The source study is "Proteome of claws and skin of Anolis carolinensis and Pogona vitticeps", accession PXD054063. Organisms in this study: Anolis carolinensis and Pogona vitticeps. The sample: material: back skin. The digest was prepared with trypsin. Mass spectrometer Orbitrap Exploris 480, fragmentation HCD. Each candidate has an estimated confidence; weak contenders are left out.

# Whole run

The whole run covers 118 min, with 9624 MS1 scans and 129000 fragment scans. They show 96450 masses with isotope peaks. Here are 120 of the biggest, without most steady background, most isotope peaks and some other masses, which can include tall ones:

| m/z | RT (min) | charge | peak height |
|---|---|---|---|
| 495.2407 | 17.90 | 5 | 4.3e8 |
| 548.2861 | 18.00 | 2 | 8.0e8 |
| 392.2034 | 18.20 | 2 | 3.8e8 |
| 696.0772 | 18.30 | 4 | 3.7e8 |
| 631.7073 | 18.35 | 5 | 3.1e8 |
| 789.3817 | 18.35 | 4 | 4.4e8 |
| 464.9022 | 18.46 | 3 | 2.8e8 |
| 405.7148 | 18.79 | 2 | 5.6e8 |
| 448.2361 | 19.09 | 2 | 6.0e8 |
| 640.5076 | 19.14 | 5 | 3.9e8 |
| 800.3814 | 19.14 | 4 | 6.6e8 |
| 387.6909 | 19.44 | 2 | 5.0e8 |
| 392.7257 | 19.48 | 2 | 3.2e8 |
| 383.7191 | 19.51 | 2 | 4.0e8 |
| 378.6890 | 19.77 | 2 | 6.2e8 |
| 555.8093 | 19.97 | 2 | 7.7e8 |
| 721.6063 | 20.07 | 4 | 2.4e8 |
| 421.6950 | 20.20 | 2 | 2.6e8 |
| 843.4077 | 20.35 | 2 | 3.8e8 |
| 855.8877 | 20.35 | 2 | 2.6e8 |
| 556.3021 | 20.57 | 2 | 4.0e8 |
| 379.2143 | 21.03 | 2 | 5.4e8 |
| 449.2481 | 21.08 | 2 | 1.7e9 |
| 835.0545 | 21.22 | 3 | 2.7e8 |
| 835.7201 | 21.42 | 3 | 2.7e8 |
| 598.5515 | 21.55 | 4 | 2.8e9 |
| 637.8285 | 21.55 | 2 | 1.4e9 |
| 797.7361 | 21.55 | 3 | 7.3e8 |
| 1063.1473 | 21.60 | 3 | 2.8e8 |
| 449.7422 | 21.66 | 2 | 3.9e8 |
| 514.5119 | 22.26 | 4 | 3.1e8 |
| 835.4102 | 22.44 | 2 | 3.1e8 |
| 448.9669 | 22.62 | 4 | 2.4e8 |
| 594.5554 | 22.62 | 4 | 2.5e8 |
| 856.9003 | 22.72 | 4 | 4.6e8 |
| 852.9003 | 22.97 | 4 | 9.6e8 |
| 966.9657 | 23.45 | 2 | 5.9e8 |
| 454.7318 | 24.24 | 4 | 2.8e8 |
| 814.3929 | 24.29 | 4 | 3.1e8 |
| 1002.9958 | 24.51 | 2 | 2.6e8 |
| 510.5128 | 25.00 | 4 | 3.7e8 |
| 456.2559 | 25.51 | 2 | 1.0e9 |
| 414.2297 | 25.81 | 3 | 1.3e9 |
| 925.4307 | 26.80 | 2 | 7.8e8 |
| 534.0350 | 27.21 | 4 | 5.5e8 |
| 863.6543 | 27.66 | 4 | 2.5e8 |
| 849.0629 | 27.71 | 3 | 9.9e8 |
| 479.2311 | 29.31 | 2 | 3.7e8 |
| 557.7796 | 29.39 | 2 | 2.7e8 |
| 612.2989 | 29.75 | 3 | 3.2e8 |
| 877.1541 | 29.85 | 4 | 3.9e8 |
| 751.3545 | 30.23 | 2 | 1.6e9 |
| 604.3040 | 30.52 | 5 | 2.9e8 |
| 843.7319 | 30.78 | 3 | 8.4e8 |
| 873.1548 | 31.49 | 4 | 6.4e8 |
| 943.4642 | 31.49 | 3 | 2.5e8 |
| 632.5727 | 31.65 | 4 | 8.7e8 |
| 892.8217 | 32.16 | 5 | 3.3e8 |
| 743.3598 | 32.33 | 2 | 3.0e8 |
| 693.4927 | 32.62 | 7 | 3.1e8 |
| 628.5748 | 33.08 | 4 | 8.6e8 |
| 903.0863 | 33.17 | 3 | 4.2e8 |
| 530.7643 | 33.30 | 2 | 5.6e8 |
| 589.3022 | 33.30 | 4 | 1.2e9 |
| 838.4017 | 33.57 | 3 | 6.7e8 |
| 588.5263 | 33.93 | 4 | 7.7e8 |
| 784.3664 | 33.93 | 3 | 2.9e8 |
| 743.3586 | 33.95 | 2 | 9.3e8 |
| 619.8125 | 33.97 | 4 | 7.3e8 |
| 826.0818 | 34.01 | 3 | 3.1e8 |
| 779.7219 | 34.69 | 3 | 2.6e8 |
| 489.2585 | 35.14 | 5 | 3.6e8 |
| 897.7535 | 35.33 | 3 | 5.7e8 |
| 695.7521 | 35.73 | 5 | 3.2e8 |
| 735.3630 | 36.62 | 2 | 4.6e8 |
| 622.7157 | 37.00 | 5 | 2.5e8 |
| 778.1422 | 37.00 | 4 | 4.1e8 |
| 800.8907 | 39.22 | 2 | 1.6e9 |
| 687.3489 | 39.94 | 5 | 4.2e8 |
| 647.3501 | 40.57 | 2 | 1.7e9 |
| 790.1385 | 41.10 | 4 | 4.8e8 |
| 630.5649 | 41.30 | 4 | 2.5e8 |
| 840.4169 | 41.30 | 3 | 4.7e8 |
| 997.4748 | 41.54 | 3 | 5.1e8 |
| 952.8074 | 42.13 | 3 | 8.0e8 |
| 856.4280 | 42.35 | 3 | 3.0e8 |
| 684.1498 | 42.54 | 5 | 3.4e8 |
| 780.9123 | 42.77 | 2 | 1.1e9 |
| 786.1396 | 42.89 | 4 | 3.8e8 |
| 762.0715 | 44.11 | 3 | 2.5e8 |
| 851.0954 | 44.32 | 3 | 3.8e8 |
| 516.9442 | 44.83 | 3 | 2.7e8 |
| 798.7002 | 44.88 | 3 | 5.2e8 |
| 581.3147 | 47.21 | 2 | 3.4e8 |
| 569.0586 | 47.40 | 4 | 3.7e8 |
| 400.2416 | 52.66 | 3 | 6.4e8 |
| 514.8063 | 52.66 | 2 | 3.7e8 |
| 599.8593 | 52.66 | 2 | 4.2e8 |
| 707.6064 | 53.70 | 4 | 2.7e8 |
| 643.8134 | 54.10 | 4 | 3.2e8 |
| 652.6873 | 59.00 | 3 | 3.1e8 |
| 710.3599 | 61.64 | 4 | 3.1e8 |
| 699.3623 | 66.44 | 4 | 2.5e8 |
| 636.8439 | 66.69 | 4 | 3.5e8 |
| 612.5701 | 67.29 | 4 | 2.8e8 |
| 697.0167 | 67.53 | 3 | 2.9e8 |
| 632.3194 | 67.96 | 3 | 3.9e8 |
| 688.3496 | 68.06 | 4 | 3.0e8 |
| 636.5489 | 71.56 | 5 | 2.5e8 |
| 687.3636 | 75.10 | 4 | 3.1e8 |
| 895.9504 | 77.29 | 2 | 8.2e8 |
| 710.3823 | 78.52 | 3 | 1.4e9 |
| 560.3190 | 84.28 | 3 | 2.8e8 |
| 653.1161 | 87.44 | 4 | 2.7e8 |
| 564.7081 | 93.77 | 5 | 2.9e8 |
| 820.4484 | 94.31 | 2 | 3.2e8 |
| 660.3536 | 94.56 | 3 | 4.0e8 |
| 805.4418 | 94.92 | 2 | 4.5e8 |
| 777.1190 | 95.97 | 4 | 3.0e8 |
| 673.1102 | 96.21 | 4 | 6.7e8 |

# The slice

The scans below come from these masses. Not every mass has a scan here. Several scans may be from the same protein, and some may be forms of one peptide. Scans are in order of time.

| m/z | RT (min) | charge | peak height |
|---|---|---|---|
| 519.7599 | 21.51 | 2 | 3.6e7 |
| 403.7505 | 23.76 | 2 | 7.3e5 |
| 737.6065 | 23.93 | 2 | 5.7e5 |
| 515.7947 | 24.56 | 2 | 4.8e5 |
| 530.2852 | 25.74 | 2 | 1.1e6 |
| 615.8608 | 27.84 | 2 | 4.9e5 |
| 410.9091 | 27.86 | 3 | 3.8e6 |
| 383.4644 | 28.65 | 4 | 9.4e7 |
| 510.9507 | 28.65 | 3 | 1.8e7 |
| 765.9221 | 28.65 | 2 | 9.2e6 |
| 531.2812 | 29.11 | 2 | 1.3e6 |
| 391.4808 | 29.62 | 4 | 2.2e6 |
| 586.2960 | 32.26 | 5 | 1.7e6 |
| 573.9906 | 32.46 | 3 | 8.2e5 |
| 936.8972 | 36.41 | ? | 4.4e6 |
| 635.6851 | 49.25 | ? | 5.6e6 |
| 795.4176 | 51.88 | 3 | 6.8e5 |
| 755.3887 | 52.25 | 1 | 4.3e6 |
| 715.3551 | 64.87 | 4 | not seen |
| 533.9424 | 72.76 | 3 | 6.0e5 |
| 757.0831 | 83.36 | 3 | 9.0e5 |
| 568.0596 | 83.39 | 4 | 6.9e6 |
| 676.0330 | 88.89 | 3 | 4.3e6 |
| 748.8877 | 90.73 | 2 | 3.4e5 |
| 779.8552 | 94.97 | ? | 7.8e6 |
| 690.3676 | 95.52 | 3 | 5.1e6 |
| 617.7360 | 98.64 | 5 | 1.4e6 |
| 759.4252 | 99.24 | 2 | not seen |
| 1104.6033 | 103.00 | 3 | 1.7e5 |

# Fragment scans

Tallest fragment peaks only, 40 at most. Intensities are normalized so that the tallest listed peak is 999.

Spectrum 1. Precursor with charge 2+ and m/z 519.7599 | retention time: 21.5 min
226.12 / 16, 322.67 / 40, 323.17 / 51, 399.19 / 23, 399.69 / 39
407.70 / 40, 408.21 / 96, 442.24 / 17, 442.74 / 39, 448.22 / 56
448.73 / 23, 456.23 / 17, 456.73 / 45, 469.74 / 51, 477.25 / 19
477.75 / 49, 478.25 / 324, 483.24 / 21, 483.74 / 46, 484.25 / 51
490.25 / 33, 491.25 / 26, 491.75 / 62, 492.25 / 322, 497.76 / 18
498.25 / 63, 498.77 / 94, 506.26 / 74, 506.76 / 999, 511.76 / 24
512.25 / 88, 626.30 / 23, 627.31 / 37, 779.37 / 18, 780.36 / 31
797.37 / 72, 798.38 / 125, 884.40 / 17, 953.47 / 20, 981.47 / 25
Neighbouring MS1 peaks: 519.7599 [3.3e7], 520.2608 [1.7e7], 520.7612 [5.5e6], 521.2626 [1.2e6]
Rank 1: none found

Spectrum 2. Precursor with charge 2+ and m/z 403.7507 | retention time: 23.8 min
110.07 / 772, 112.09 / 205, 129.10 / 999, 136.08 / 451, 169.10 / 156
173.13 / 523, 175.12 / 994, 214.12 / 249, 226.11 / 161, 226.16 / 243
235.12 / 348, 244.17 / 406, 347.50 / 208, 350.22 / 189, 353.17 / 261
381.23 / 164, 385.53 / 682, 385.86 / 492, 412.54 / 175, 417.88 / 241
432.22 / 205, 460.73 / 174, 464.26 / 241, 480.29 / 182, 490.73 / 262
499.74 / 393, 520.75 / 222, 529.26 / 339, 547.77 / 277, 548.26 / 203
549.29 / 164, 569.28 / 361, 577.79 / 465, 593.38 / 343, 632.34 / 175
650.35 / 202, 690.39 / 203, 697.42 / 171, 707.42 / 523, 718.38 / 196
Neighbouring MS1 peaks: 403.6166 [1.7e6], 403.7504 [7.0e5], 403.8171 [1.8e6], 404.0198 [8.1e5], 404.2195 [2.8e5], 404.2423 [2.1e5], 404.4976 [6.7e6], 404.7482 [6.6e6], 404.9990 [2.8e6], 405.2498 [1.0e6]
Rank 1: VNLVHPK (almost certain, 99%)
Fragment assignments:
110.07 / 772 (H immonium), 112.09 / 205 (?), 129.10 / 999 (y1-H2O), 136.08 / 451 (?), 169.10 / 156 (?)
173.13 / 523 (?), 175.12 / 994 (?), 214.12 / 249 (b2), 226.11 / 161 (?), 226.16 / 243 (y2-H2O)
235.12 / 348 (?), 244.17 / 406 (y2), 347.50 / 208 (?), 350.22 / 189 (LVH internal), 353.17 / 261 (?)
381.23 / 164 (y3), 385.53 / 682 (?), 385.86 / 492 (?), 412.54 / 175 (?), 417.88 / 241 (?)
432.22 / 205 (?), 460.73 / 174 (?), 464.26 / 241 (NLVH internal), 480.29 / 182 (y4), 490.73 / 262 (?)
499.74 / 393 (?), 520.75 / 222 (?), 529.26 / 339 (?), 547.77 / 277 (?), 548.26 / 203 (?)
549.29 / 164 (?), 569.28 / 361 (?), 577.79 / 465 (?), 593.38 / 343 (y5), 632.34 / 175 (?)
650.35 / 202 (?), 690.39 / 203 (y6-NH3), 697.42 / 171 (?), 707.42 / 523 (y6), 718.38 / 196 (?)

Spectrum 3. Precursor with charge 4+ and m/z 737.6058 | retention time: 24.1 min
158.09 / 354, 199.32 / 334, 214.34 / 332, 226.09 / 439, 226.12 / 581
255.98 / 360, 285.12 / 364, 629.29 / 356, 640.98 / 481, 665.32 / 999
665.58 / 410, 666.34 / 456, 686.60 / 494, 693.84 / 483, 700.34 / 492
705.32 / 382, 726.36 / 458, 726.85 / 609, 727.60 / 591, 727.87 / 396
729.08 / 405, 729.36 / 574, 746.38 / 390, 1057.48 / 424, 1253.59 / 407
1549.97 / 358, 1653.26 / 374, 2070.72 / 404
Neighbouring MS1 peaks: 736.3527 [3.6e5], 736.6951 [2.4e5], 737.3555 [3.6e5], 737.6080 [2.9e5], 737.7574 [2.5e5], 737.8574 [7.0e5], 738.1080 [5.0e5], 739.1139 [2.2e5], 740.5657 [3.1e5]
Rank 1: not identified

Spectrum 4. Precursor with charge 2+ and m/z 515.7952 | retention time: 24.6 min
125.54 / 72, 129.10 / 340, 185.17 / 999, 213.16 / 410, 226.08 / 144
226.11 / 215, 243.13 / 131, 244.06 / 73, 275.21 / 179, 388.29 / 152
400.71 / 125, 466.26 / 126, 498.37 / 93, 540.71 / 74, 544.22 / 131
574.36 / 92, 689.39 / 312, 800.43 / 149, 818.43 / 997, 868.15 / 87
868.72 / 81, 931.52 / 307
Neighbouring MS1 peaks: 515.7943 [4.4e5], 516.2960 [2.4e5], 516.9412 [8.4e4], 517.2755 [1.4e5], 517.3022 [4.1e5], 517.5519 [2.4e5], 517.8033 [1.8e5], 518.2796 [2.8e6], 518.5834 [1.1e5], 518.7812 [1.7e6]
Rank 1: VLEDADLKK (almost certain, 99%)
Fragment assignments:
125.54 / 72 (?), 129.10 / 340 (y1-H2O), 185.17 / 999 (a2), 213.16 / 410 (b2), 226.08 / 144 (?)
226.11 / 215 (?), 243.13 / 131 (LE internal), 244.06 / 73 (?), 275.21 / 179 (y2), 388.29 / 152 (y3)
400.71 / 125 (y7-H2O^2), 466.26 / 126 (y8^2), 498.37 / 93 (?), 540.71 / 74 (?), 544.22 / 131 (?)
574.36 / 92 (y5), 689.39 / 312 (y6), 800.43 / 149 (y7-H2O), 818.43 / 997 (y7), 868.15 / 87 (?)
868.72 / 81 (?), 931.52 / 307 (y8)

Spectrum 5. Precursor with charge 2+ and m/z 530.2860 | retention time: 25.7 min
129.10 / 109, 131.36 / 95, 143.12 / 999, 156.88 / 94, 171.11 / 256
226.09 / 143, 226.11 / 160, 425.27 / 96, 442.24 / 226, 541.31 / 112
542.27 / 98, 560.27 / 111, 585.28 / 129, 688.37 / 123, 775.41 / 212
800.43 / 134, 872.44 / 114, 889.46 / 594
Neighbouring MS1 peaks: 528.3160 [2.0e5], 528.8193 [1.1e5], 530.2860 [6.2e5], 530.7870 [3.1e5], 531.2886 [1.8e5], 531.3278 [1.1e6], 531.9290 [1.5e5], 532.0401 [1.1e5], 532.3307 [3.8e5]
Rank 1: AVNSFVHASK (almost certain, 99%)
Fragment assignments:
129.10 / 109 (y1-H2O), 131.36 / 95 (?), 143.12 / 999 (a2), 156.88 / 94 (?), 171.11 / 256 (b2)
226.09 / 143 (?), 226.11 / 160 (?), 425.27 / 96 (?), 442.24 / 226 (y4), 541.31 / 112 (y5)
542.27 / 98 (?), 560.27 / 111 (?), 585.28 / 129 (?), 688.37 / 123 (y6), 775.41 / 212 (y7)
800.43 / 134 (?), 872.44 / 114 (y8-NH3), 889.46 / 594 (y8)

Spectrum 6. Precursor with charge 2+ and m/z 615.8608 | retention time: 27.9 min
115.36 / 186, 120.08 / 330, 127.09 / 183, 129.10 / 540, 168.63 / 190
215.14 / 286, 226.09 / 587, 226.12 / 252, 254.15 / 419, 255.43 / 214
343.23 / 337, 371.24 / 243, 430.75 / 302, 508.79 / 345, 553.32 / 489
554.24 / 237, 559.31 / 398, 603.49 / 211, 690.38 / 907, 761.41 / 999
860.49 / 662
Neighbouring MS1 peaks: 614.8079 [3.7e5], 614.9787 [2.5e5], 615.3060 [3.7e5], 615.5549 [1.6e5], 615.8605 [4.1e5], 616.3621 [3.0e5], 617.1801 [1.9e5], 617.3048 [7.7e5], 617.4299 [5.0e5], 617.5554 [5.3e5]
Rank 1: LTGVVAHGLAHR (almost certain, 99%)
Fragment assignments:
115.36 / 186 (?), 120.08 / 330 (?), 127.09 / 183 (?), 129.10 / 540 (?), 168.63 / 190 (?)
215.14 / 286 (b2), 226.09 / 587 (?), 226.12 / 252 (?), 254.15 / 419 (b3-H2O), 255.43 / 214 (?)
343.23 / 337 (a4), 371.24 / 243 (b4), 430.75 / 302 (y8^2), 508.79 / 345 (y10^2), 553.32 / 489 (y5)
554.24 / 237 (?), 559.31 / 398 (y11^2), 603.49 / 211 (?), 690.38 / 907 (y6), 761.41 / 999 (y7)
860.49 / 662 (y8)

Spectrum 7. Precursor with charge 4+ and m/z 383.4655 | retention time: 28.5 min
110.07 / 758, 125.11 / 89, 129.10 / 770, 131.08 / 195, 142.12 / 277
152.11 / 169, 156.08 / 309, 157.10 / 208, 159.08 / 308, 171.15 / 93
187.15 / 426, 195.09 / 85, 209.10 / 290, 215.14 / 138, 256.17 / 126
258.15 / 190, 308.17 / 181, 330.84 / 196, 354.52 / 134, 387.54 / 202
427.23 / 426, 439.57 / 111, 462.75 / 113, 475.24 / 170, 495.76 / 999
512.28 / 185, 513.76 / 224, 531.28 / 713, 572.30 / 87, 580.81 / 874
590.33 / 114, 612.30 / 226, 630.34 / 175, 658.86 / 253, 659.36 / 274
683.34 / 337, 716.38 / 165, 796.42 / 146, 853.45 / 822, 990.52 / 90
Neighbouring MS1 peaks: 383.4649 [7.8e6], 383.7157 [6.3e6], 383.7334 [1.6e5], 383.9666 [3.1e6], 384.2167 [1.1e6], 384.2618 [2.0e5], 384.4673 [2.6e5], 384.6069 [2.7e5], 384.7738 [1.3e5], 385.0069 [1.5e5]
Compared with scan 6, the neutral mass is about 300.13 Da heavier. The peaks in common include that scan's b2. Shifted by that mass, divided by the ion's charge: scan 6's y5 to 853.45 (y7 here), y8^2 to 580.81 (y10^2 here), y10^2 to 658.86 (y12^2 here).
Rank 1: LTGVVAHGLAHRYH (almost certain, 99%)
Fragment assignments:
110.07 / 758 (H immonium), 125.11 / 89 (?), 129.10 / 770 (GV-CO internal), 131.08 / 195 (TG-CO internal), 142.12 / 277 (?)
152.11 / 169 (?), 156.08 / 309 (y1), 157.10 / 208 (GV internal), 159.08 / 308 (TG internal), 171.15 / 93 (?)
187.15 / 426 (a2), 195.09 / 85 (HG internal), 209.10 / 290 (AH internal), 215.14 / 138 (b2), 256.17 / 126 (GVV internal)
258.15 / 190 (TGV internal), 308.17 / 181 (VAH internal), 330.84 / 196 (y8^3), 354.52 / 134 (y9^3), 387.54 / 202 (y10^3)
427.23 / 426 (y7^2), 439.57 / 111 (y12^3), 462.75 / 113 (?), 475.24 / 170 (y3), 495.76 / 999 (y8^2)
512.28 / 185 (?), 513.76 / 224 (?), 531.28 / 713 (y9^2), 572.30 / 87 (y10-NH3^2), 580.81 / 874 (y10^2)
590.33 / 114 (?), 612.30 / 226 (y4), 630.34 / 175 (y11^2), 658.86 / 253 (y12^2), 659.36 / 274 (y12^2 M+1)
683.34 / 337 (y5), 716.38 / 165 (?), 796.42 / 146 (y6), 853.45 / 822 (y7), 990.52 / 90 (?)

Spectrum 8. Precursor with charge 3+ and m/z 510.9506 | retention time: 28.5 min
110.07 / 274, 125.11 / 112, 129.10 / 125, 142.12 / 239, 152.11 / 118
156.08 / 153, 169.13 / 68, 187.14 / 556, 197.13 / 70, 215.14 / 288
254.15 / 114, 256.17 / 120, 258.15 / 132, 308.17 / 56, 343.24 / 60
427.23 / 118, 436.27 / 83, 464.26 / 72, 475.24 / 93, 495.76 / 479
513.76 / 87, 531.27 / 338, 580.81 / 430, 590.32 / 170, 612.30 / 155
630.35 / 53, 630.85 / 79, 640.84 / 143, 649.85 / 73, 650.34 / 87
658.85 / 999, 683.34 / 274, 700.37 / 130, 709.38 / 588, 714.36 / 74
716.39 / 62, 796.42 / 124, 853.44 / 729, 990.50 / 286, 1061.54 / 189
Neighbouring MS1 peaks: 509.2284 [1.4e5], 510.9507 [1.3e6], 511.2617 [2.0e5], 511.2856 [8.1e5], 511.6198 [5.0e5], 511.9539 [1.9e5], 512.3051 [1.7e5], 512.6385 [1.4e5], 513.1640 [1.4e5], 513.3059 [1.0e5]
The same neutral mass as scan 7, in a different charge state and at about the same time. The peaks in common include that scan's y5, y6, y7, y7^2, y8^2, y9^2, y10^2 and y12^2.
Rank 1: LTGVVAHGLAHRYH (almost certain, 99%)
Fragment assignments:
110.07 / 274 (H immonium), 125.11 / 112 (?), 129.10 / 125 (?), 142.12 / 239 (?), 152.11 / 118 (?)
156.08 / 153 (y1), 169.13 / 68 (?), 187.14 / 556 (a2), 197.13 / 70 (b2-H2O), 215.14 / 288 (b2)
254.15 / 114 (b3-H2O), 256.17 / 120 (GVV internal), 258.15 / 132 (TGV internal), 308.17 / 56 (VAH internal), 343.24 / 60 (?)
427.23 / 118 (y7^2), 436.27 / 83 (?), 464.26 / 72 (?), 475.24 / 93 (y3), 495.76 / 479 (y8^2)
513.76 / 87 (?), 531.27 / 338 (y9^2), 580.81 / 430 (y10^2), 590.32 / 170 (?), 612.30 / 155 (y4)
630.35 / 53 (?), 630.85 / 79 (?), 640.84 / 143 (?), 649.85 / 73 (?), 650.34 / 87 (y12-NH3^2)
658.85 / 999 (y12^2), 683.34 / 274 (y5), 700.37 / 130 (y13-H2O^2), 709.38 / 588 (y13^2), 714.36 / 74 (?)
716.39 / 62 (?), 796.42 / 124 (y6), 853.44 / 729 (y7), 990.50 / 286 (y8), 1061.54 / 189 (y9)

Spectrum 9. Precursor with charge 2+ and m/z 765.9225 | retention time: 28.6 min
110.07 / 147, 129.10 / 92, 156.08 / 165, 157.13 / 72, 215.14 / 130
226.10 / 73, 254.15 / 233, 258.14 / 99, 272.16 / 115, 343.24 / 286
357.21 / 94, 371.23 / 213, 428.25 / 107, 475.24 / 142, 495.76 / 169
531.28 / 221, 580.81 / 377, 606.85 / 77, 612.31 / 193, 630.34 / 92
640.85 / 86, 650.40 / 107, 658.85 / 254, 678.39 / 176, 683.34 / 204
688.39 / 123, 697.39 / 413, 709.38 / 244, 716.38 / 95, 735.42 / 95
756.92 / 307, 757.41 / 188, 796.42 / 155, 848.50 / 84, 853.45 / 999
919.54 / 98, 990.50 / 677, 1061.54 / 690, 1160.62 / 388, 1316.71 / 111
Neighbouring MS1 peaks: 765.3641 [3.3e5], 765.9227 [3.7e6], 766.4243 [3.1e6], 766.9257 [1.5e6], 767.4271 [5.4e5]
Same neutral mass as scan 8, at another charge and at about the same time. Recurring here: scan 8's y7, y8, y8^2, y9, y9^2, y10^2, y12^2 and y13^2.
Rank 1: LTGVVAHGLAHRYH (almost certain, 99%)
Fragment assignments:
110.07 / 147 (H immonium), 129.10 / 92 (?), 156.08 / 165 (y1), 157.13 / 72 (?), 215.14 / 130 (b2)
226.10 / 73 (?), 254.15 / 233 (b3-H2O), 258.14 / 99 (TGV internal), 272.16 / 115 (b3), 343.24 / 286 (a4)
357.21 / 94 (TGVV internal), 371.23 / 213 (b4), 428.25 / 107 (?), 475.24 / 142 (y3), 495.76 / 169 (y8^2)
531.28 / 221 (y9^2), 580.81 / 377 (y10^2), 606.85 / 77 (b12^2), 612.31 / 193 (y4), 630.34 / 92 (y11^2)
640.85 / 86 (?), 650.40 / 107 (a7), 658.85 / 254 (y12^2), 678.39 / 176 (b7), 683.34 / 204 (y5)
688.39 / 123 (b13^2), 697.39 / 413 (?), 709.38 / 244 (y13^2), 716.38 / 95 (?), 735.42 / 95 (b8)
756.92 / 307 (p-H2O^2), 757.41 / 188 (p-NH3^2), 796.42 / 155 (y6), 848.50 / 84 (b9), 853.45 / 999 (y7)
919.54 / 98 (b10), 990.50 / 677 (y8), 1061.54 / 690 (y9), 1160.62 / 388 (y10), 1316.71 / 111 (y12)

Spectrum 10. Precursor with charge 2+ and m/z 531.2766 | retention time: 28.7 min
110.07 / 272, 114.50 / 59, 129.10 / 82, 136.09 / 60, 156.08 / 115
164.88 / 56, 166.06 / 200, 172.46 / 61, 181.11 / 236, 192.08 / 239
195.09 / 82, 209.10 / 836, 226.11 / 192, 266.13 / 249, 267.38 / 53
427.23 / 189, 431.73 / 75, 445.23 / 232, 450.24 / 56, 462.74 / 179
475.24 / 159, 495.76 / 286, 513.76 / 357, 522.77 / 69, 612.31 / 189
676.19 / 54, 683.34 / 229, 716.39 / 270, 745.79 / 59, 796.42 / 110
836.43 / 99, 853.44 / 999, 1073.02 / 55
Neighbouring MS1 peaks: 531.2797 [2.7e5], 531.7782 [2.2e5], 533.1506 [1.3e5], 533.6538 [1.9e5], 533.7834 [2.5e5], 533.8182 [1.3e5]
Relative to scan 8, this peptide measures about 469.29 Da lighter. Recurring here: scan 8's y1, y3, y4, y5, y6, y7, y7^2 and y8^2.
Rank 1: AHGLAHRYH (almost certain, 99%)
Fragment assignments:
110.07 / 272 (H immonium), 114.50 / 59 (?), 129.10 / 82 (?), 136.09 / 60 (?), 156.08 / 115 (y1)
164.88 / 56 (?), 166.06 / 200 (?), 172.46 / 61 (?), 181.11 / 236 (a2), 192.08 / 239 (?)
195.09 / 82 (HG internal), 209.10 / 836 (b2), 226.11 / 192 (?), 266.13 / 249 (b3), 267.38 / 53 (?)
427.23 / 189 (y7^2), 431.73 / 75 (?), 445.23 / 232 (b8-NH3^2), 450.24 / 56 (?), 462.74 / 179 (?)
475.24 / 159 (y3), 495.76 / 286 (y8^2), 513.76 / 357 (?), 522.77 / 69 (p-NH3^2), 612.31 / 189 (y4)
676.19 / 54 (?), 683.34 / 229 (y5), 716.39 / 270 (?), 745.79 / 59 (?), 796.42 / 110 (y6)
836.43 / 99 (y7-NH3), 853.44 / 999 (y7), 1073.02 / 55 (?)

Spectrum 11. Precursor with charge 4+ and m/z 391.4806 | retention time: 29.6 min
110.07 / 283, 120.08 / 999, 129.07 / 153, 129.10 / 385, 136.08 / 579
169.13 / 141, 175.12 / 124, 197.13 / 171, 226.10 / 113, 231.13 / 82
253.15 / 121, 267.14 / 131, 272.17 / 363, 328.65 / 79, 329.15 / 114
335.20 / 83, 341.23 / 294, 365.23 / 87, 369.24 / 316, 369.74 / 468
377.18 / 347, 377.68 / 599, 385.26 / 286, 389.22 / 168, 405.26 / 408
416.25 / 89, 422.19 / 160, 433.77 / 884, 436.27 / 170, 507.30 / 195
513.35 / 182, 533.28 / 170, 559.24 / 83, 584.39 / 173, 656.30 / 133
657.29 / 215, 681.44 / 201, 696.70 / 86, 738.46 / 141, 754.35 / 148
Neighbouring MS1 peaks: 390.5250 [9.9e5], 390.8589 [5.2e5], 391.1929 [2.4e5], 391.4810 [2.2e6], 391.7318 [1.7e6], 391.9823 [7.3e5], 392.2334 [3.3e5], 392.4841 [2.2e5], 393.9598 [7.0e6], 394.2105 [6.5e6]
Rank 1: KHVANFGAGPAKLPR (almost certain, 99%)
Fragment assignments:
110.07 / 283 (H immonium), 120.08 / 999 (F immonium), 129.07 / 153 (GA internal), 129.10 / 385 (?), 136.08 / 579 (?)
169.13 / 141 (?), 175.12 / 124 (y1), 197.13 / 171 (?), 226.10 / 113 (?), 231.13 / 82 (?)
253.15 / 121 (?), 267.14 / 131 (b5-NH3^2), 272.17 / 363 (y2), 328.65 / 79 (?), 329.15 / 114 (?)
335.20 / 83 (?), 341.23 / 294 (y6^2), 365.23 / 87 (b3), 369.24 / 316 (?), 369.74 / 468 (y7^2)
377.18 / 347 (?), 377.68 / 599 (?), 385.26 / 286 (y3), 389.22 / 168 (?), 405.26 / 408 (y8^2)
416.25 / 89 (?), 422.19 / 160 (?), 433.77 / 884 (y9^2), 436.27 / 170 (b4), 507.30 / 195 (y10^2)
513.35 / 182 (y4), 533.28 / 170 (b5-NH3), 559.24 / 83 (?), 584.39 / 173 (y5), 656.30 / 133 (?)
657.29 / 215 (?), 681.44 / 201 (y6), 696.70 / 86 (?), 738.46 / 141 (y7), 754.35 / 148 (?)

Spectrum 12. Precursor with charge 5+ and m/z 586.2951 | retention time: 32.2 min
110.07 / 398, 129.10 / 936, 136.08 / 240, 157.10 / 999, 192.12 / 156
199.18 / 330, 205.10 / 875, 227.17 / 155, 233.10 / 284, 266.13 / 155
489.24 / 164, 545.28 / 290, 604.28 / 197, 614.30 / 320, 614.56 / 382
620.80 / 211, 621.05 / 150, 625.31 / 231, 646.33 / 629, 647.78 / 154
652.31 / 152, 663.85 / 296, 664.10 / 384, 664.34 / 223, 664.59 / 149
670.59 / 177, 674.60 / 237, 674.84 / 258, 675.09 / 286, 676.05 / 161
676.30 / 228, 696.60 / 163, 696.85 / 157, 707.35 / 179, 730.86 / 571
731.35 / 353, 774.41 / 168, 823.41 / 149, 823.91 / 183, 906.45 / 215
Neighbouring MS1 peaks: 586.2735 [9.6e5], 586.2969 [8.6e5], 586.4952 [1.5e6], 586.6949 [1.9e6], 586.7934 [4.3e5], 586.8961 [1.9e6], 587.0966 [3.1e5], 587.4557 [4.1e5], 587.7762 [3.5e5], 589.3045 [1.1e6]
Rank 1: no confident match

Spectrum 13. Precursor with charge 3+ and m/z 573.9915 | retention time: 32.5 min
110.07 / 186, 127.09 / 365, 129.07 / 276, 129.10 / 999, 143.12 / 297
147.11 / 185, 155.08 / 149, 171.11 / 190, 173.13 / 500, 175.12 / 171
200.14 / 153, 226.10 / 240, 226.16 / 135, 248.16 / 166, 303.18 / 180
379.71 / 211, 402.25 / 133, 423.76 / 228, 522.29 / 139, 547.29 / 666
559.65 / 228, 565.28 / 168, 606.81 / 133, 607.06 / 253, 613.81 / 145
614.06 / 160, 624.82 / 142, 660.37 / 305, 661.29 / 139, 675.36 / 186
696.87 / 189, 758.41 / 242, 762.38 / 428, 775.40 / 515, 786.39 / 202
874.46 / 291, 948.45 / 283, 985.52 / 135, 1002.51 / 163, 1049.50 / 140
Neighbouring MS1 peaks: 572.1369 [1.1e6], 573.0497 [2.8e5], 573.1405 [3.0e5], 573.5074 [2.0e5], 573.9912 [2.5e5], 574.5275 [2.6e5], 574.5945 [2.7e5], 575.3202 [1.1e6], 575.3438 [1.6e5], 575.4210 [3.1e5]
Rank 1: K[+43.0058]AKPHIQVDIGGGQTK (about even, 45%) or KAK[+43.0058]PHIQVDIGGGQTK (less likely, 35%)
Fragment assignments (best match):
110.07 / 186 (H immonium), 127.09 / 365 (?), 129.07 / 276 (?), 129.10 / 999 (y1-H2O), 143.12 / 297 (?)
147.11 / 185 (y1), 155.08 / 149 (?), 171.11 / 190 (?), 173.13 / 500 (?), 175.12 / 171 (?)
200.14 / 153 (?), 226.10 / 240 (?), 226.16 / 135 (?), 248.16 / 166 (y2), 303.18 / 180 (b5^2)
379.71 / 211 (?), 402.25 / 133 (?), 423.76 / 228 (b7^2), 522.29 / 139 (b9-NH3^2), 547.29 / 666 (y6)
559.65 / 228 (?), 565.28 / 168 (?), 606.81 / 133 (?), 607.06 / 253 (?), 613.81 / 145 (?)
614.06 / 160 (?), 624.82 / 142 (?), 660.37 / 305 (y7), 661.29 / 139 (?), 675.36 / 186 (y13^2)
696.87 / 189 (?), 758.41 / 242 (?), 762.38 / 428 (?), 775.40 / 515 (y8), 786.39 / 202 (?)
874.46 / 291 (y9), 948.45 / 283 (?), 985.52 / 135 (?), 1002.51 / 163 (y10), 1049.50 / 140 (?)

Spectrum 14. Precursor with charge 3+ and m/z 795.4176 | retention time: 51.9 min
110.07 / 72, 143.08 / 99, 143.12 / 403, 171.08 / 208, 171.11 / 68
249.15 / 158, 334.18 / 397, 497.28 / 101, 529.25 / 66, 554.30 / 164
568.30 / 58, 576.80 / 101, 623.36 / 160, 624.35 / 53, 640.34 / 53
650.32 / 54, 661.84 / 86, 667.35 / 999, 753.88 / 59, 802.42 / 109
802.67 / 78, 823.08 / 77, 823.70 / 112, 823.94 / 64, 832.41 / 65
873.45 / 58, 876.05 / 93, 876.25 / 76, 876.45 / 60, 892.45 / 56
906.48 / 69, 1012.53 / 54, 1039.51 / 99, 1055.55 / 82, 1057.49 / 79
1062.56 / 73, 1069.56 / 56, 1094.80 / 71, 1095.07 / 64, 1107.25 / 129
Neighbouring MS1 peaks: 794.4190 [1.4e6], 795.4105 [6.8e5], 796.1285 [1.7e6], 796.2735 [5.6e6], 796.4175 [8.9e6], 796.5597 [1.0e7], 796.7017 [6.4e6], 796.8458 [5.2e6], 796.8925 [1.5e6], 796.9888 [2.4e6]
Rank 1: AILSHTDATNIHLQDAFFLEK (about even, 50%)
Fragment assignments:
110.07 / 72 (H immonium), 143.08 / 99 (?), 143.12 / 403 (?), 171.08 / 208 (?), 171.11 / 68 (?)
249.15 / 158 (?), 334.18 / 397 (?), 497.28 / 101 (?), 529.25 / 66 (?), 554.30 / 164 (?)
568.30 / 58 (?), 576.80 / 101 (?), 623.36 / 160 (b6), 624.35 / 53 (?), 640.34 / 53 (?)
650.32 / 54 (?), 661.84 / 86 (?), 667.35 / 999 (?), 753.88 / 59 (?), 802.42 / 109 (?)
802.67 / 78 (?), 823.08 / 77 (?), 823.70 / 112 (?), 823.94 / 64 (y14^2), 832.41 / 65 (?)
873.45 / 58 (?), 876.05 / 93 (?), 876.25 / 76 (?), 876.45 / 60 (?), 892.45 / 56 (b9-H2O)
906.48 / 69 (?), 1012.53 / 54 (?), 1039.51 / 99 (?), 1055.55 / 82 (?), 1057.49 / 79 (?)
1062.56 / 73 (?), 1069.56 / 56 (?), 1094.80 / 71 (?), 1095.07 / 64 (?), 1107.25 / 129 (?)

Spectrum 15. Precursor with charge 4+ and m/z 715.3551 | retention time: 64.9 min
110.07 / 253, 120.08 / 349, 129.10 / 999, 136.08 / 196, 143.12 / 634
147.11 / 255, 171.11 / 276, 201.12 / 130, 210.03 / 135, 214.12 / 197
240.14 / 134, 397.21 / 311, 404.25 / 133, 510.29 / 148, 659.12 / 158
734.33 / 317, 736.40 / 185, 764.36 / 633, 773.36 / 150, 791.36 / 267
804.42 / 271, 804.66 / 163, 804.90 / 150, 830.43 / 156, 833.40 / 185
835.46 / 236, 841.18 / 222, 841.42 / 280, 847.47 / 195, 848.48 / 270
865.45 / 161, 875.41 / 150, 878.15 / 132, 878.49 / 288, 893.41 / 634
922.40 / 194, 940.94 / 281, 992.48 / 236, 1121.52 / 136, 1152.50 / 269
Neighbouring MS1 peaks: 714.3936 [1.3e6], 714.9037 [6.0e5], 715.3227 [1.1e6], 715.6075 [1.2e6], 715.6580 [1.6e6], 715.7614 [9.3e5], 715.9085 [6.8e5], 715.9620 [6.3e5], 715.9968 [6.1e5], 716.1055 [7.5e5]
Rank 1: AVEEKIEWLESHQDADIEDFKAQK (about even, 60%)
Fragment assignments:
110.07 / 253 (H immonium), 120.08 / 349 (F immonium), 129.10 / 999 (y1-H2O), 136.08 / 196 (?), 143.12 / 634 (a2)
147.11 / 255 (y1), 171.11 / 276 (b2), 201.12 / 130 (?), 210.03 / 135 (?), 214.12 / 197 (?)
240.14 / 134 (?), 397.21 / 311 (?), 404.25 / 133 (?), 510.29 / 148 (?), 659.12 / 158 (?)
734.33 / 317 (?), 736.40 / 185 (y6), 764.36 / 633 (y13-NH3^2), 773.36 / 150 (?), 791.36 / 267 (?)
804.42 / 271 (?), 804.66 / 163 (?), 804.90 / 150 (?), 830.43 / 156 (?), 833.40 / 185 (?)
835.46 / 236 (?), 841.18 / 222 (?), 841.42 / 280 (?), 847.47 / 195 (?), 848.48 / 270 (?)
865.45 / 161 (y7), 875.41 / 150 (?), 878.15 / 132 (?), 878.49 / 288 (?), 893.41 / 634 (?)
922.40 / 194 (?), 940.94 / 281 (b16^2), 992.48 / 236 (?), 1121.52 / 136 (?), 1152.50 / 269 (?)

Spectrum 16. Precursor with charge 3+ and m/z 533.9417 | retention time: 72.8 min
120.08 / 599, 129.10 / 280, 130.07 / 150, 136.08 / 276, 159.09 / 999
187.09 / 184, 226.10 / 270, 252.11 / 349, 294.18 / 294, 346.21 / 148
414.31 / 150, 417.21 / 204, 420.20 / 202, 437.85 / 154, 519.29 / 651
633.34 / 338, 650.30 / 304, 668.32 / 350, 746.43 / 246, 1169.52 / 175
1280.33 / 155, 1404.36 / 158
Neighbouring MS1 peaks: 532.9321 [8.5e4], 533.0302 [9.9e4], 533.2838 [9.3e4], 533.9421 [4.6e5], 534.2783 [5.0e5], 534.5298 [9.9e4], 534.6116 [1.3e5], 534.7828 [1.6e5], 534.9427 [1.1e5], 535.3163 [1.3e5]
Rank 1: NHPATFWINPQFK (almost certain, 99%)
Fragment assignments:
120.08 / 599 (F immonium), 129.10 / 280 (y1-H2O), 130.07 / 150 (?), 136.08 / 276 (?), 159.09 / 999 (W immonium)
187.09 / 184 (?), 226.10 / 270 (?), 252.11 / 349 (b2), 294.18 / 294 (y2), 346.21 / 148 (?)
414.31 / 150 (?), 417.21 / 204 (PATF internal), 420.20 / 202 (b4), 437.85 / 154 (?), 519.29 / 651 (y4)
633.34 / 338 (y5), 650.30 / 304 (b6-H2O), 668.32 / 350 (b6), 746.43 / 246 (y6), 1169.52 / 175 (?)
1280.33 / 155 (?), 1404.36 / 158 (?)

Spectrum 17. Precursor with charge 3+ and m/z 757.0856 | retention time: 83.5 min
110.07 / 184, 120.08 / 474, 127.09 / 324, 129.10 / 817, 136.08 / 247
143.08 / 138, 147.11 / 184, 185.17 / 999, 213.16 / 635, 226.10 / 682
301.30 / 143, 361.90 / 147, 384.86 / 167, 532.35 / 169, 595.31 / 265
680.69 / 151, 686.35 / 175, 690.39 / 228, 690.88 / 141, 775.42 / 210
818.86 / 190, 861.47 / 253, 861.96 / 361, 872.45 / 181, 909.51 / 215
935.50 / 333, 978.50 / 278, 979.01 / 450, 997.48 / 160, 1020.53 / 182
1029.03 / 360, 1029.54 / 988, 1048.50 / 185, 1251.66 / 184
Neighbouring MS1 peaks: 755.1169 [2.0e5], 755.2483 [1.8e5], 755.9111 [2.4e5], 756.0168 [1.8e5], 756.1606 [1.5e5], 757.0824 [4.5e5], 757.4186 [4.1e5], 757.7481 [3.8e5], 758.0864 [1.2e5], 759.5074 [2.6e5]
Rank 1: VLTSFGDAVKNLDSVKETFAK (highly likely, 90%)
Fragment assignments:
110.07 / 184 (?), 120.08 / 474 (F immonium), 127.09 / 324 (?), 129.10 / 817 (y1-H2O), 136.08 / 247 (?)
143.08 / 138 (?), 147.11 / 184 (y1), 185.17 / 999 (a2), 213.16 / 635 (b2), 226.10 / 682 (?)
301.30 / 143 (?), 361.90 / 147 (?), 384.86 / 167 (?), 532.35 / 169 (?), 595.31 / 265 (y5)
680.69 / 151 (?), 686.35 / 175 (y19^3), 690.39 / 228 (?), 690.88 / 141 (?), 775.42 / 210 (y14^2)
818.86 / 190 (?), 861.47 / 253 (y16^2), 861.96 / 361 (y16^2 M+1), 872.45 / 181 (b9-H2O), 909.51 / 215 (y8)
935.50 / 333 (?), 978.50 / 278 (y18^2), 979.01 / 450 (y18^2 M+1), 997.48 / 160 (?), 1020.53 / 182 (y19-NH3^2)
1029.03 / 360 (y19^2), 1029.54 / 988 (?), 1048.50 / 185 (?), 1251.66 / 184 (y11)

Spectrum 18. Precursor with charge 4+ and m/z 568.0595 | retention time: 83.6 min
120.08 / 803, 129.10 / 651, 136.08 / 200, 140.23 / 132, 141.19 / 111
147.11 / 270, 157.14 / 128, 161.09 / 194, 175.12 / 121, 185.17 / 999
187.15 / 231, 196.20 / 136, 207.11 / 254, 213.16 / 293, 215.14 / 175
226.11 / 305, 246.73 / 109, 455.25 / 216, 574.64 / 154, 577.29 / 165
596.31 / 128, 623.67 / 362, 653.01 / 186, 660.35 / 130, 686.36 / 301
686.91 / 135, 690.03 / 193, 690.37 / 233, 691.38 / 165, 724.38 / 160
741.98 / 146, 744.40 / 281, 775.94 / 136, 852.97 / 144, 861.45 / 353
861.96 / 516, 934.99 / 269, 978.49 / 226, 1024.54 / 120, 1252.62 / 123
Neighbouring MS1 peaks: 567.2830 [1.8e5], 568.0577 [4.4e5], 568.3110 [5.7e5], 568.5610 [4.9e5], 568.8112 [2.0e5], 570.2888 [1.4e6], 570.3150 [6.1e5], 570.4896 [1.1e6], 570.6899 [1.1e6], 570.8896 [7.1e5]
Same neutral mass as scan 17, at another charge and at about the same time. The peaks in common include that scan's b2, y1, y16^2, y18^2 and y19^3.
Rank 1: VLTSFGDAVKNLDSVKETFAK (highly likely, 90%)
Fragment assignments:
120.08 / 803 (F immonium), 129.10 / 651 (y1-H2O), 136.08 / 200 (?), 140.23 / 132 (?), 141.19 / 111 (?)
147.11 / 270 (y1), 157.14 / 128 (?), 161.09 / 194 (?), 175.12 / 121 (?), 185.17 / 999 (a2)
187.15 / 231 (LT-CO internal), 196.20 / 136 (?), 207.11 / 254 (?), 213.16 / 293 (b2), 215.14 / 175 (LT internal)
226.11 / 305 (?), 246.73 / 109 (?), 455.25 / 216 (y8^2), 574.64 / 154 (y16^3), 577.29 / 165 (y5-H2O)
596.31 / 128 (?), 623.67 / 362 (y17^3), 653.01 / 186 (?), 660.35 / 130 (?), 686.36 / 301 (y19^3)
686.91 / 135 (?), 690.03 / 193 (?), 690.37 / 233 (y12^2), 691.38 / 165 (?), 724.38 / 160 (b14^2)
741.98 / 146 (?), 744.40 / 281 (?), 775.94 / 136 (?), 852.97 / 144 (?), 861.45 / 353 (y16^2)
861.96 / 516 (y16^2 M+1), 934.99 / 269 (y17^2), 978.49 / 226 (y18^2), 1024.54 / 120 (y9), 1252.62 / 123 (?)

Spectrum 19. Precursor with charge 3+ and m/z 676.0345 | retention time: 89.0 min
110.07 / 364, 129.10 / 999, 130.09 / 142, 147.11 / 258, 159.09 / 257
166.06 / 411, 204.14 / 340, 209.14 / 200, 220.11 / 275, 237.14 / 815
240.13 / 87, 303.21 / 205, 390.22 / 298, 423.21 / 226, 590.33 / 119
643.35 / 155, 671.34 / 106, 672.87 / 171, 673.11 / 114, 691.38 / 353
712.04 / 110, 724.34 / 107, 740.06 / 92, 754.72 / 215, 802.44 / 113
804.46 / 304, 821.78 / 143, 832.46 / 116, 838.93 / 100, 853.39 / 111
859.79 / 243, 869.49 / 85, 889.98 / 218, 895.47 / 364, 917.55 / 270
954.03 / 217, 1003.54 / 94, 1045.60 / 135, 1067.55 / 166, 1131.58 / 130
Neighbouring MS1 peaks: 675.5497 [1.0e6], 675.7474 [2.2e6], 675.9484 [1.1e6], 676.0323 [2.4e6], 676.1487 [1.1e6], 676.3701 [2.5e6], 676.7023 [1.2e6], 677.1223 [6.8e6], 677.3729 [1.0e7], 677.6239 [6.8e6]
Rank 1: VHWTAEEKQLITSLWGK (almost certain, 99%)
Fragment assignments:
110.07 / 364 (H immonium), 129.10 / 999 (y1-H2O), 130.09 / 142 (y1-NH3), 147.11 / 258 (y1), 159.09 / 257 (W immonium)
166.06 / 411 (?), 204.14 / 340 (y2), 209.14 / 200 (a2), 220.11 / 275 (?), 237.14 / 815 (b2)
240.13 / 87 (?), 303.21 / 205 (?), 390.22 / 298 (y3), 423.21 / 226 (b3), 590.33 / 119 (y5)
643.35 / 155 (?), 671.34 / 106 (?), 672.87 / 171 (?), 673.11 / 114 (?), 691.38 / 353 (y6)
712.04 / 110 (?), 724.34 / 107 (b6), 740.06 / 92 (?), 754.72 / 215 (?), 802.44 / 113 (y14^2)
804.46 / 304 (y7), 821.78 / 143 (?), 832.46 / 116 (?), 838.93 / 100 (?), 853.39 / 111 (b7)
859.79 / 243 (?), 869.49 / 85 (?), 889.98 / 218 (?), 895.47 / 364 (y15^2), 917.55 / 270 (y8)
954.03 / 217 (?), 1003.54 / 94 (?), 1045.60 / 135 (y9), 1067.55 / 166 (?), 1131.58 / 130 (?)

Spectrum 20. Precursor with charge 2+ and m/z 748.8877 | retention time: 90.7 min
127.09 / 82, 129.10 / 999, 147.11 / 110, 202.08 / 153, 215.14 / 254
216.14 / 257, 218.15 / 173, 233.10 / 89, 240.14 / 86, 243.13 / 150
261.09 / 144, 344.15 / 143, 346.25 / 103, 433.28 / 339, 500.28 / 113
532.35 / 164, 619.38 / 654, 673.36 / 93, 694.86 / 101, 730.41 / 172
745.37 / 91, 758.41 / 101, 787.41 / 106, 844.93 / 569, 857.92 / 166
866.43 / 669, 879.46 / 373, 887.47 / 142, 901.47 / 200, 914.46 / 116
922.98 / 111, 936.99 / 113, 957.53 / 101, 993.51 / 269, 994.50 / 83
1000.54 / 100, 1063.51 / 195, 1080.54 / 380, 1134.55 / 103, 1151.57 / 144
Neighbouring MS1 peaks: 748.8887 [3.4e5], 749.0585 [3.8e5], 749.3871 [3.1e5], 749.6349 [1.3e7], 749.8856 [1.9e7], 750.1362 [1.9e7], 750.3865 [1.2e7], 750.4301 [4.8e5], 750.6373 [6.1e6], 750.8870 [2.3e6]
Rank 1: none found

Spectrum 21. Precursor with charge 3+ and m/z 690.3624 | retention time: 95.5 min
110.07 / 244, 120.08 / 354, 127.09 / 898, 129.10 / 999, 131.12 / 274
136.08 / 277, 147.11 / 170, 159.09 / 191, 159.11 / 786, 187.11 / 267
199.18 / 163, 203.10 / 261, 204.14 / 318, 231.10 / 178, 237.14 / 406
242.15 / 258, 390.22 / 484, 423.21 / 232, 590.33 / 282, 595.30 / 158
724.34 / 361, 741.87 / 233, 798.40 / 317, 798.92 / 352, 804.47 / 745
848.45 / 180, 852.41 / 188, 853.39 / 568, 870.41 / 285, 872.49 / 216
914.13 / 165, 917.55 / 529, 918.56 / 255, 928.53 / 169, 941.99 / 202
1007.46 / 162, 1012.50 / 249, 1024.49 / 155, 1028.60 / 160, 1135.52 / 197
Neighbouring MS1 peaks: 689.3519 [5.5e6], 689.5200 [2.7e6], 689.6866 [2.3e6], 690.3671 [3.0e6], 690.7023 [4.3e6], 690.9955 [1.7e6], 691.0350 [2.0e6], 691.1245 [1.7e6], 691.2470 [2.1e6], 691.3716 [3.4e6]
Relative to scan 19, this peptide measures about 42.98 Da heavier. Shared peaks include that scan's b6, b7, y1, y2, y3, y5, y7 and y8.
Rank 1: VHWTAEEK[+43.0058]QLITSLWGK (highly likely, 90%)
Fragment assignments:
110.07 / 244 (H immonium), 120.08 / 354 (?), 127.09 / 898 (?), 129.10 / 999 (y1-H2O), 131.12 / 274 (?)
136.08 / 277 (?), 147.11 / 170 (y1), 159.09 / 191 (W immonium), 159.11 / 786 (?), 187.11 / 267 (y2-NH3)
199.18 / 163 (?), 203.10 / 261 (b3-H2O^2), 204.14 / 318 (y2), 231.10 / 178 (?), 237.14 / 406 (b2)
242.15 / 258 (QL internal), 390.22 / 484 (y3), 423.21 / 232 (b3), 590.33 / 282 (y5), 595.30 / 158 (b5)
724.34 / 361 (b6), 741.87 / 233 (?), 798.40 / 317 (?), 798.92 / 352 (?), 804.47 / 745 (y7)
848.45 / 180 (?), 852.41 / 188 (?), 853.39 / 568 (b7), 870.41 / 285 (?), 872.49 / 216 (?)
914.13 / 165 (?), 917.55 / 529 (y8), 918.56 / 255 (?), 928.53 / 169 (?), 941.99 / 202 (?)
1007.46 / 162 (b8-NH3), 1012.50 / 249 (?), 1024.49 / 155 (b8), 1028.60 / 160 (?), 1135.52 / 197 (b9-NH3)

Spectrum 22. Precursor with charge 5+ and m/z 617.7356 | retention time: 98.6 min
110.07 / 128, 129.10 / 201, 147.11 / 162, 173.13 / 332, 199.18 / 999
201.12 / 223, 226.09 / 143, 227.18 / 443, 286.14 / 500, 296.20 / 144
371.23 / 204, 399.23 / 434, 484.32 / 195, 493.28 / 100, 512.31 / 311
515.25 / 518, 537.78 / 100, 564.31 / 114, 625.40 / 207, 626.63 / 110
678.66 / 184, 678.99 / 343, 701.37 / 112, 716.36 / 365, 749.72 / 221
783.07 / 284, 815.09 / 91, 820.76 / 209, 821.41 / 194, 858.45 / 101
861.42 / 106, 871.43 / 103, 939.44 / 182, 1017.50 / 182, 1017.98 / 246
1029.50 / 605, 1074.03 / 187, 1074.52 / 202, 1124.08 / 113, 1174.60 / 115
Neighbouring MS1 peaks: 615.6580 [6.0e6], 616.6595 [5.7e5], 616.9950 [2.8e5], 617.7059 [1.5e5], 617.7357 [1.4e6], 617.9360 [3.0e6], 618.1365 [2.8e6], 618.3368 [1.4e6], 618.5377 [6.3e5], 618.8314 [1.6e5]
Rank 1: LLGDIILTVLGVHYGKDFTPAC[+57.0215]HAAFQK (almost certain, 99%)
Fragment assignments:
110.07 / 128 (H immonium), 129.10 / 201 (y1-H2O), 147.11 / 162 (y1), 173.13 / 332 (TV-CO internal), 199.18 / 999 (a2)
201.12 / 223 (TV internal), 226.09 / 143 (?), 227.18 / 443 (b2), 286.14 / 500 (LGD internal), 296.20 / 144 (?)
371.23 / 204 (a4), 399.23 / 434 (b4), 484.32 / 195 (a5), 493.28 / 100 (y4), 512.31 / 311 (b5)
515.25 / 518 (y9^2), 537.78 / 100 (?), 564.31 / 114 (y5), 625.40 / 207 (b6), 626.63 / 110 (y16^3)
678.66 / 184 (y18^3), 678.99 / 343 (y18^3 M+1), 701.37 / 112 (y6), 716.36 / 365 (y19^3), 749.72 / 221 (?)
783.07 / 284 (y21^3), 815.09 / 91 (?), 820.76 / 209 (y22^3), 821.41 / 194 (?), 858.45 / 101 (y23^3)
861.42 / 106 (y7), 871.43 / 103 (?), 939.44 / 182 (y16^2), 1017.50 / 182 (y18^2), 1017.98 / 246 (?)
1029.50 / 605 (y9), 1074.03 / 187 (y19^2), 1074.52 / 202 (?), 1124.08 / 113 (?), 1174.60 / 115 (?)

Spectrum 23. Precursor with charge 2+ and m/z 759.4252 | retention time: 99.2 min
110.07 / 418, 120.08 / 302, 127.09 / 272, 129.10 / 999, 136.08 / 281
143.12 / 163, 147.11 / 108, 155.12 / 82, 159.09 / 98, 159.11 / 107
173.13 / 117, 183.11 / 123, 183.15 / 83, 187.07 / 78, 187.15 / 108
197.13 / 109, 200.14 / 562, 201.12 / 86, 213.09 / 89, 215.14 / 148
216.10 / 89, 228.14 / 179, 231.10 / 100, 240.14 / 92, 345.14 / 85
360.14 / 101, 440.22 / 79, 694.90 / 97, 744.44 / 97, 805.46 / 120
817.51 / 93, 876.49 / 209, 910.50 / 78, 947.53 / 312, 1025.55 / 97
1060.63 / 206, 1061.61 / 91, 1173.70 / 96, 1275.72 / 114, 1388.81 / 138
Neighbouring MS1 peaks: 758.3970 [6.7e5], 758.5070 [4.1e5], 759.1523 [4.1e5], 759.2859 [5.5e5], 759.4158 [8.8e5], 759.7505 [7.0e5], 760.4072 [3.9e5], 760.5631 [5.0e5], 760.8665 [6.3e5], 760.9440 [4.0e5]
Rank 1: SAGELLAAFELIQR (highly likely, 90%)
Fragment assignments:
110.07 / 418 (?), 120.08 / 302 (F immonium), 127.09 / 272 (?), 129.10 / 999 (?), 136.08 / 281 (?)
143.12 / 163 (?), 147.11 / 108 (?), 155.12 / 82 (?), 159.09 / 98 (?), 159.11 / 107 (?)
173.13 / 117 (?), 183.11 / 123 (?), 183.15 / 83 (?), 187.07 / 78 (?), 187.15 / 108 (?)
197.13 / 109 (?), 200.14 / 562 (?), 201.12 / 86 (?), 213.09 / 89 (?), 215.14 / 148 (?)
216.10 / 89 (b3), 228.14 / 179 (?), 231.10 / 100 (?), 240.14 / 92 (?), 345.14 / 85 (b4)
360.14 / 101 (?), 440.22 / 79 (b5-H2O), 694.90 / 97 (?), 744.44 / 97 (?), 805.46 / 120 (y6)
817.51 / 93 (?), 876.49 / 209 (y7), 910.50 / 78 (?), 947.53 / 312 (y8), 1025.55 / 97 (?)
1060.63 / 206 (y9), 1061.61 / 91 (?), 1173.70 / 96 (y10), 1275.72 / 114 (?), 1388.81 / 138 (?)

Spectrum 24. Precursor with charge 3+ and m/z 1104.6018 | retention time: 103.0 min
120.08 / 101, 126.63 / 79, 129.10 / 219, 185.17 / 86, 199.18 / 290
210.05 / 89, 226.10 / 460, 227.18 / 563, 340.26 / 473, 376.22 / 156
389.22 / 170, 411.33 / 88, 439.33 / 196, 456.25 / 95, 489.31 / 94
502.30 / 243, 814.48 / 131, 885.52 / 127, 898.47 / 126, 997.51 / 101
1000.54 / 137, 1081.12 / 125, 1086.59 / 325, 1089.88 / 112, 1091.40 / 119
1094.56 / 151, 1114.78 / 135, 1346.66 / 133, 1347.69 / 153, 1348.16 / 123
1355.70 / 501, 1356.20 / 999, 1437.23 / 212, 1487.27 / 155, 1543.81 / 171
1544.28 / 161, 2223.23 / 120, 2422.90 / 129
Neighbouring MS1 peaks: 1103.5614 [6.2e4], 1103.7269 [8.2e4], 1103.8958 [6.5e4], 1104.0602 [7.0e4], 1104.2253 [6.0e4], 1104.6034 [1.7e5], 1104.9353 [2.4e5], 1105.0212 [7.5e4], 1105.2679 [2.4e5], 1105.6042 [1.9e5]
Rank 1: LLIVYPWTQRFFTEFGNLSNAQAILGNAK (highly likely, 90%)
Fragment assignments:
120.08 / 101 (F immonium), 126.63 / 79 (?), 129.10 / 219 (y1-H2O), 185.17 / 86 (?), 199.18 / 290 (a2)
210.05 / 89 (?), 226.10 / 460 (?), 227.18 / 563 (b2), 340.26 / 473 (b3), 376.22 / 156 (IVY internal)
389.22 / 170 (y4), 411.33 / 88 (?), 439.33 / 196 (b4), 456.25 / 95 (?), 489.31 / 94 (LIVY internal)
502.30 / 243 (y5), 814.48 / 131 (y8), 885.52 / 127 (b7), 898.47 / 126 (?), 997.51 / 101 (?)
1000.54 / 137 (?), 1081.12 / 125 (?), 1086.59 / 325 (y11), 1089.88 / 112 (?), 1091.40 / 119 (?)
1094.56 / 151 (?), 1114.78 / 135 (?), 1346.66 / 133 (y24-H2O^2), 1347.69 / 153 (?), 1348.16 / 123 (?)
1355.70 / 501 (y24^2), 1356.20 / 999 (y24^2 M+1), 1437.23 / 212 (y25^2), 1487.27 / 155 (?), 1543.81 / 171 (?)
1544.28 / 161 (?), 2223.23 / 120 (?), 2422.90 / 129 (?)

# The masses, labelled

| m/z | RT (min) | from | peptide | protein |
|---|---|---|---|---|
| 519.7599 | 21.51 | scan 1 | not assigned | - |
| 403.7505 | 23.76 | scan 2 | VNLVHPK | PSAT1 |
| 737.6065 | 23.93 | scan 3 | not assigned | - |
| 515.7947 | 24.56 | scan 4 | VLEDADLKK | HSPA5 |
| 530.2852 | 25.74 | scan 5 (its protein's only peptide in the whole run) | AVNSFVHASK | Ribonuclease A-domain domain-containing protein (H9GQ21) (rests on one peptide) |
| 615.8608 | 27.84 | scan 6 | LTGVVAHGLAHR | Hemoglobin subunit beta-1-like (A0A6J0TGC1) (or a close relative) |
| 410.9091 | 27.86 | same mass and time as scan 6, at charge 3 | LTGVVAHGLAHR | Hemoglobin subunit beta-1-like (A0A6J0TGC1) (or a close relative) |
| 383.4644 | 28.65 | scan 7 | LTGVVAHGLAHRYH | Hemoglobin subunit beta-1-like (A0A6J0TGC1) (or a close relative) |
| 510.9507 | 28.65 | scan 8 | LTGVVAHGLAHRYH | Hemoglobin subunit beta-1-like (A0A6J0TGC1) (or a close relative) |
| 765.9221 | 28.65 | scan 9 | LTGVVAHGLAHRYH | Hemoglobin subunit beta-1-like (A0A6J0TGC1) (or a close relative) |
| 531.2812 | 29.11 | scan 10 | AHGLAHRYH | Hemoglobin subunit beta-1-like (A0A6J0TGC1) (or a close relative) |
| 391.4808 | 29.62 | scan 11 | KHVANFGAGPAKLPR | PSAT1 |
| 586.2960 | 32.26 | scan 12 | not assigned | - |
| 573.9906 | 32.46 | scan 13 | K[+43.0058]AKPHIQVDIGGGQTK (only a guess) | HSPA5, if the peptide is right |
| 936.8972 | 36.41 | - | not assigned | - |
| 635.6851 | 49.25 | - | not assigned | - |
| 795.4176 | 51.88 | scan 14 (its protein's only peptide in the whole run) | AILSHTDATNIHLQDAFFLEK (only a guess) | NFKB1, if the peptide is right (rests on one peptide) |
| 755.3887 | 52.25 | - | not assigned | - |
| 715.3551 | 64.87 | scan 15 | AVEEKIEWLESHQDADIEDFKAQK (uncertain) | HSPA5, if the peptide is right |
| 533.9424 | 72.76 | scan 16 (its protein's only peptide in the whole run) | NHPATFWINPQFK | CAPN11 (rests on one peptide) |
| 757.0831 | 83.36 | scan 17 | VLTSFGDAVKNLDSVKETFAK | Hemoglobin subunit beta-1-like (A0A6J0TGC1) (or a close relative) |
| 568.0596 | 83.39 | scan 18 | VLTSFGDAVKNLDSVKETFAK | Hemoglobin subunit beta-1-like (A0A6J0TGC1) (or a close relative) |
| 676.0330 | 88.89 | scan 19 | VHWTAEEKQLITSLWGK | Hemoglobin subunit beta-1-like (A0A6J0TGC1) (or a close relative) |
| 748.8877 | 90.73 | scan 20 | not assigned | - |
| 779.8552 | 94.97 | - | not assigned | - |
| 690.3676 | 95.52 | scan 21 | VHWTAEEK[+43.0058]QLITSLWGK | Hemoglobin subunit beta-1-like (A0A6J0TGC1) (or a close relative) |
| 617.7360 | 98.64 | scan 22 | LLGDIILTVLGVHYGKDFTPAC[+57.0215]HAAFQK | Hemoglobin subunit beta-1-like (A0A6J0TGC1) (or a close relative) |
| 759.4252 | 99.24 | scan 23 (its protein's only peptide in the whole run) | SAGELLAAFELIQR | DYSF (rests on one peptide) |
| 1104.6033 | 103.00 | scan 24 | LLIVYPWTQRFFTEFGNLSNAQAILGNAK | Hemoglobin subunit beta-1-like (A0A6J0TGC1) (or a close relative) |

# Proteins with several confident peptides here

- Scans 2 and 11: 2 peptides of Phosphoserine aminotransferase (PSAT1, A0A6J0T4H1). These scans cover residues 5-19 and 121-127 of its 370 residues.
- Scans 6, 7, 8, 9, 10, 17, 18, 19, 21, 22 and 24: 7 peptides of Hemoglobin subunit beta-1-like (LOC110078124, A0A6J0TGC1). These scans cover residues 2-18, 32-60, 68-88 and 106-147 of its 147 residues.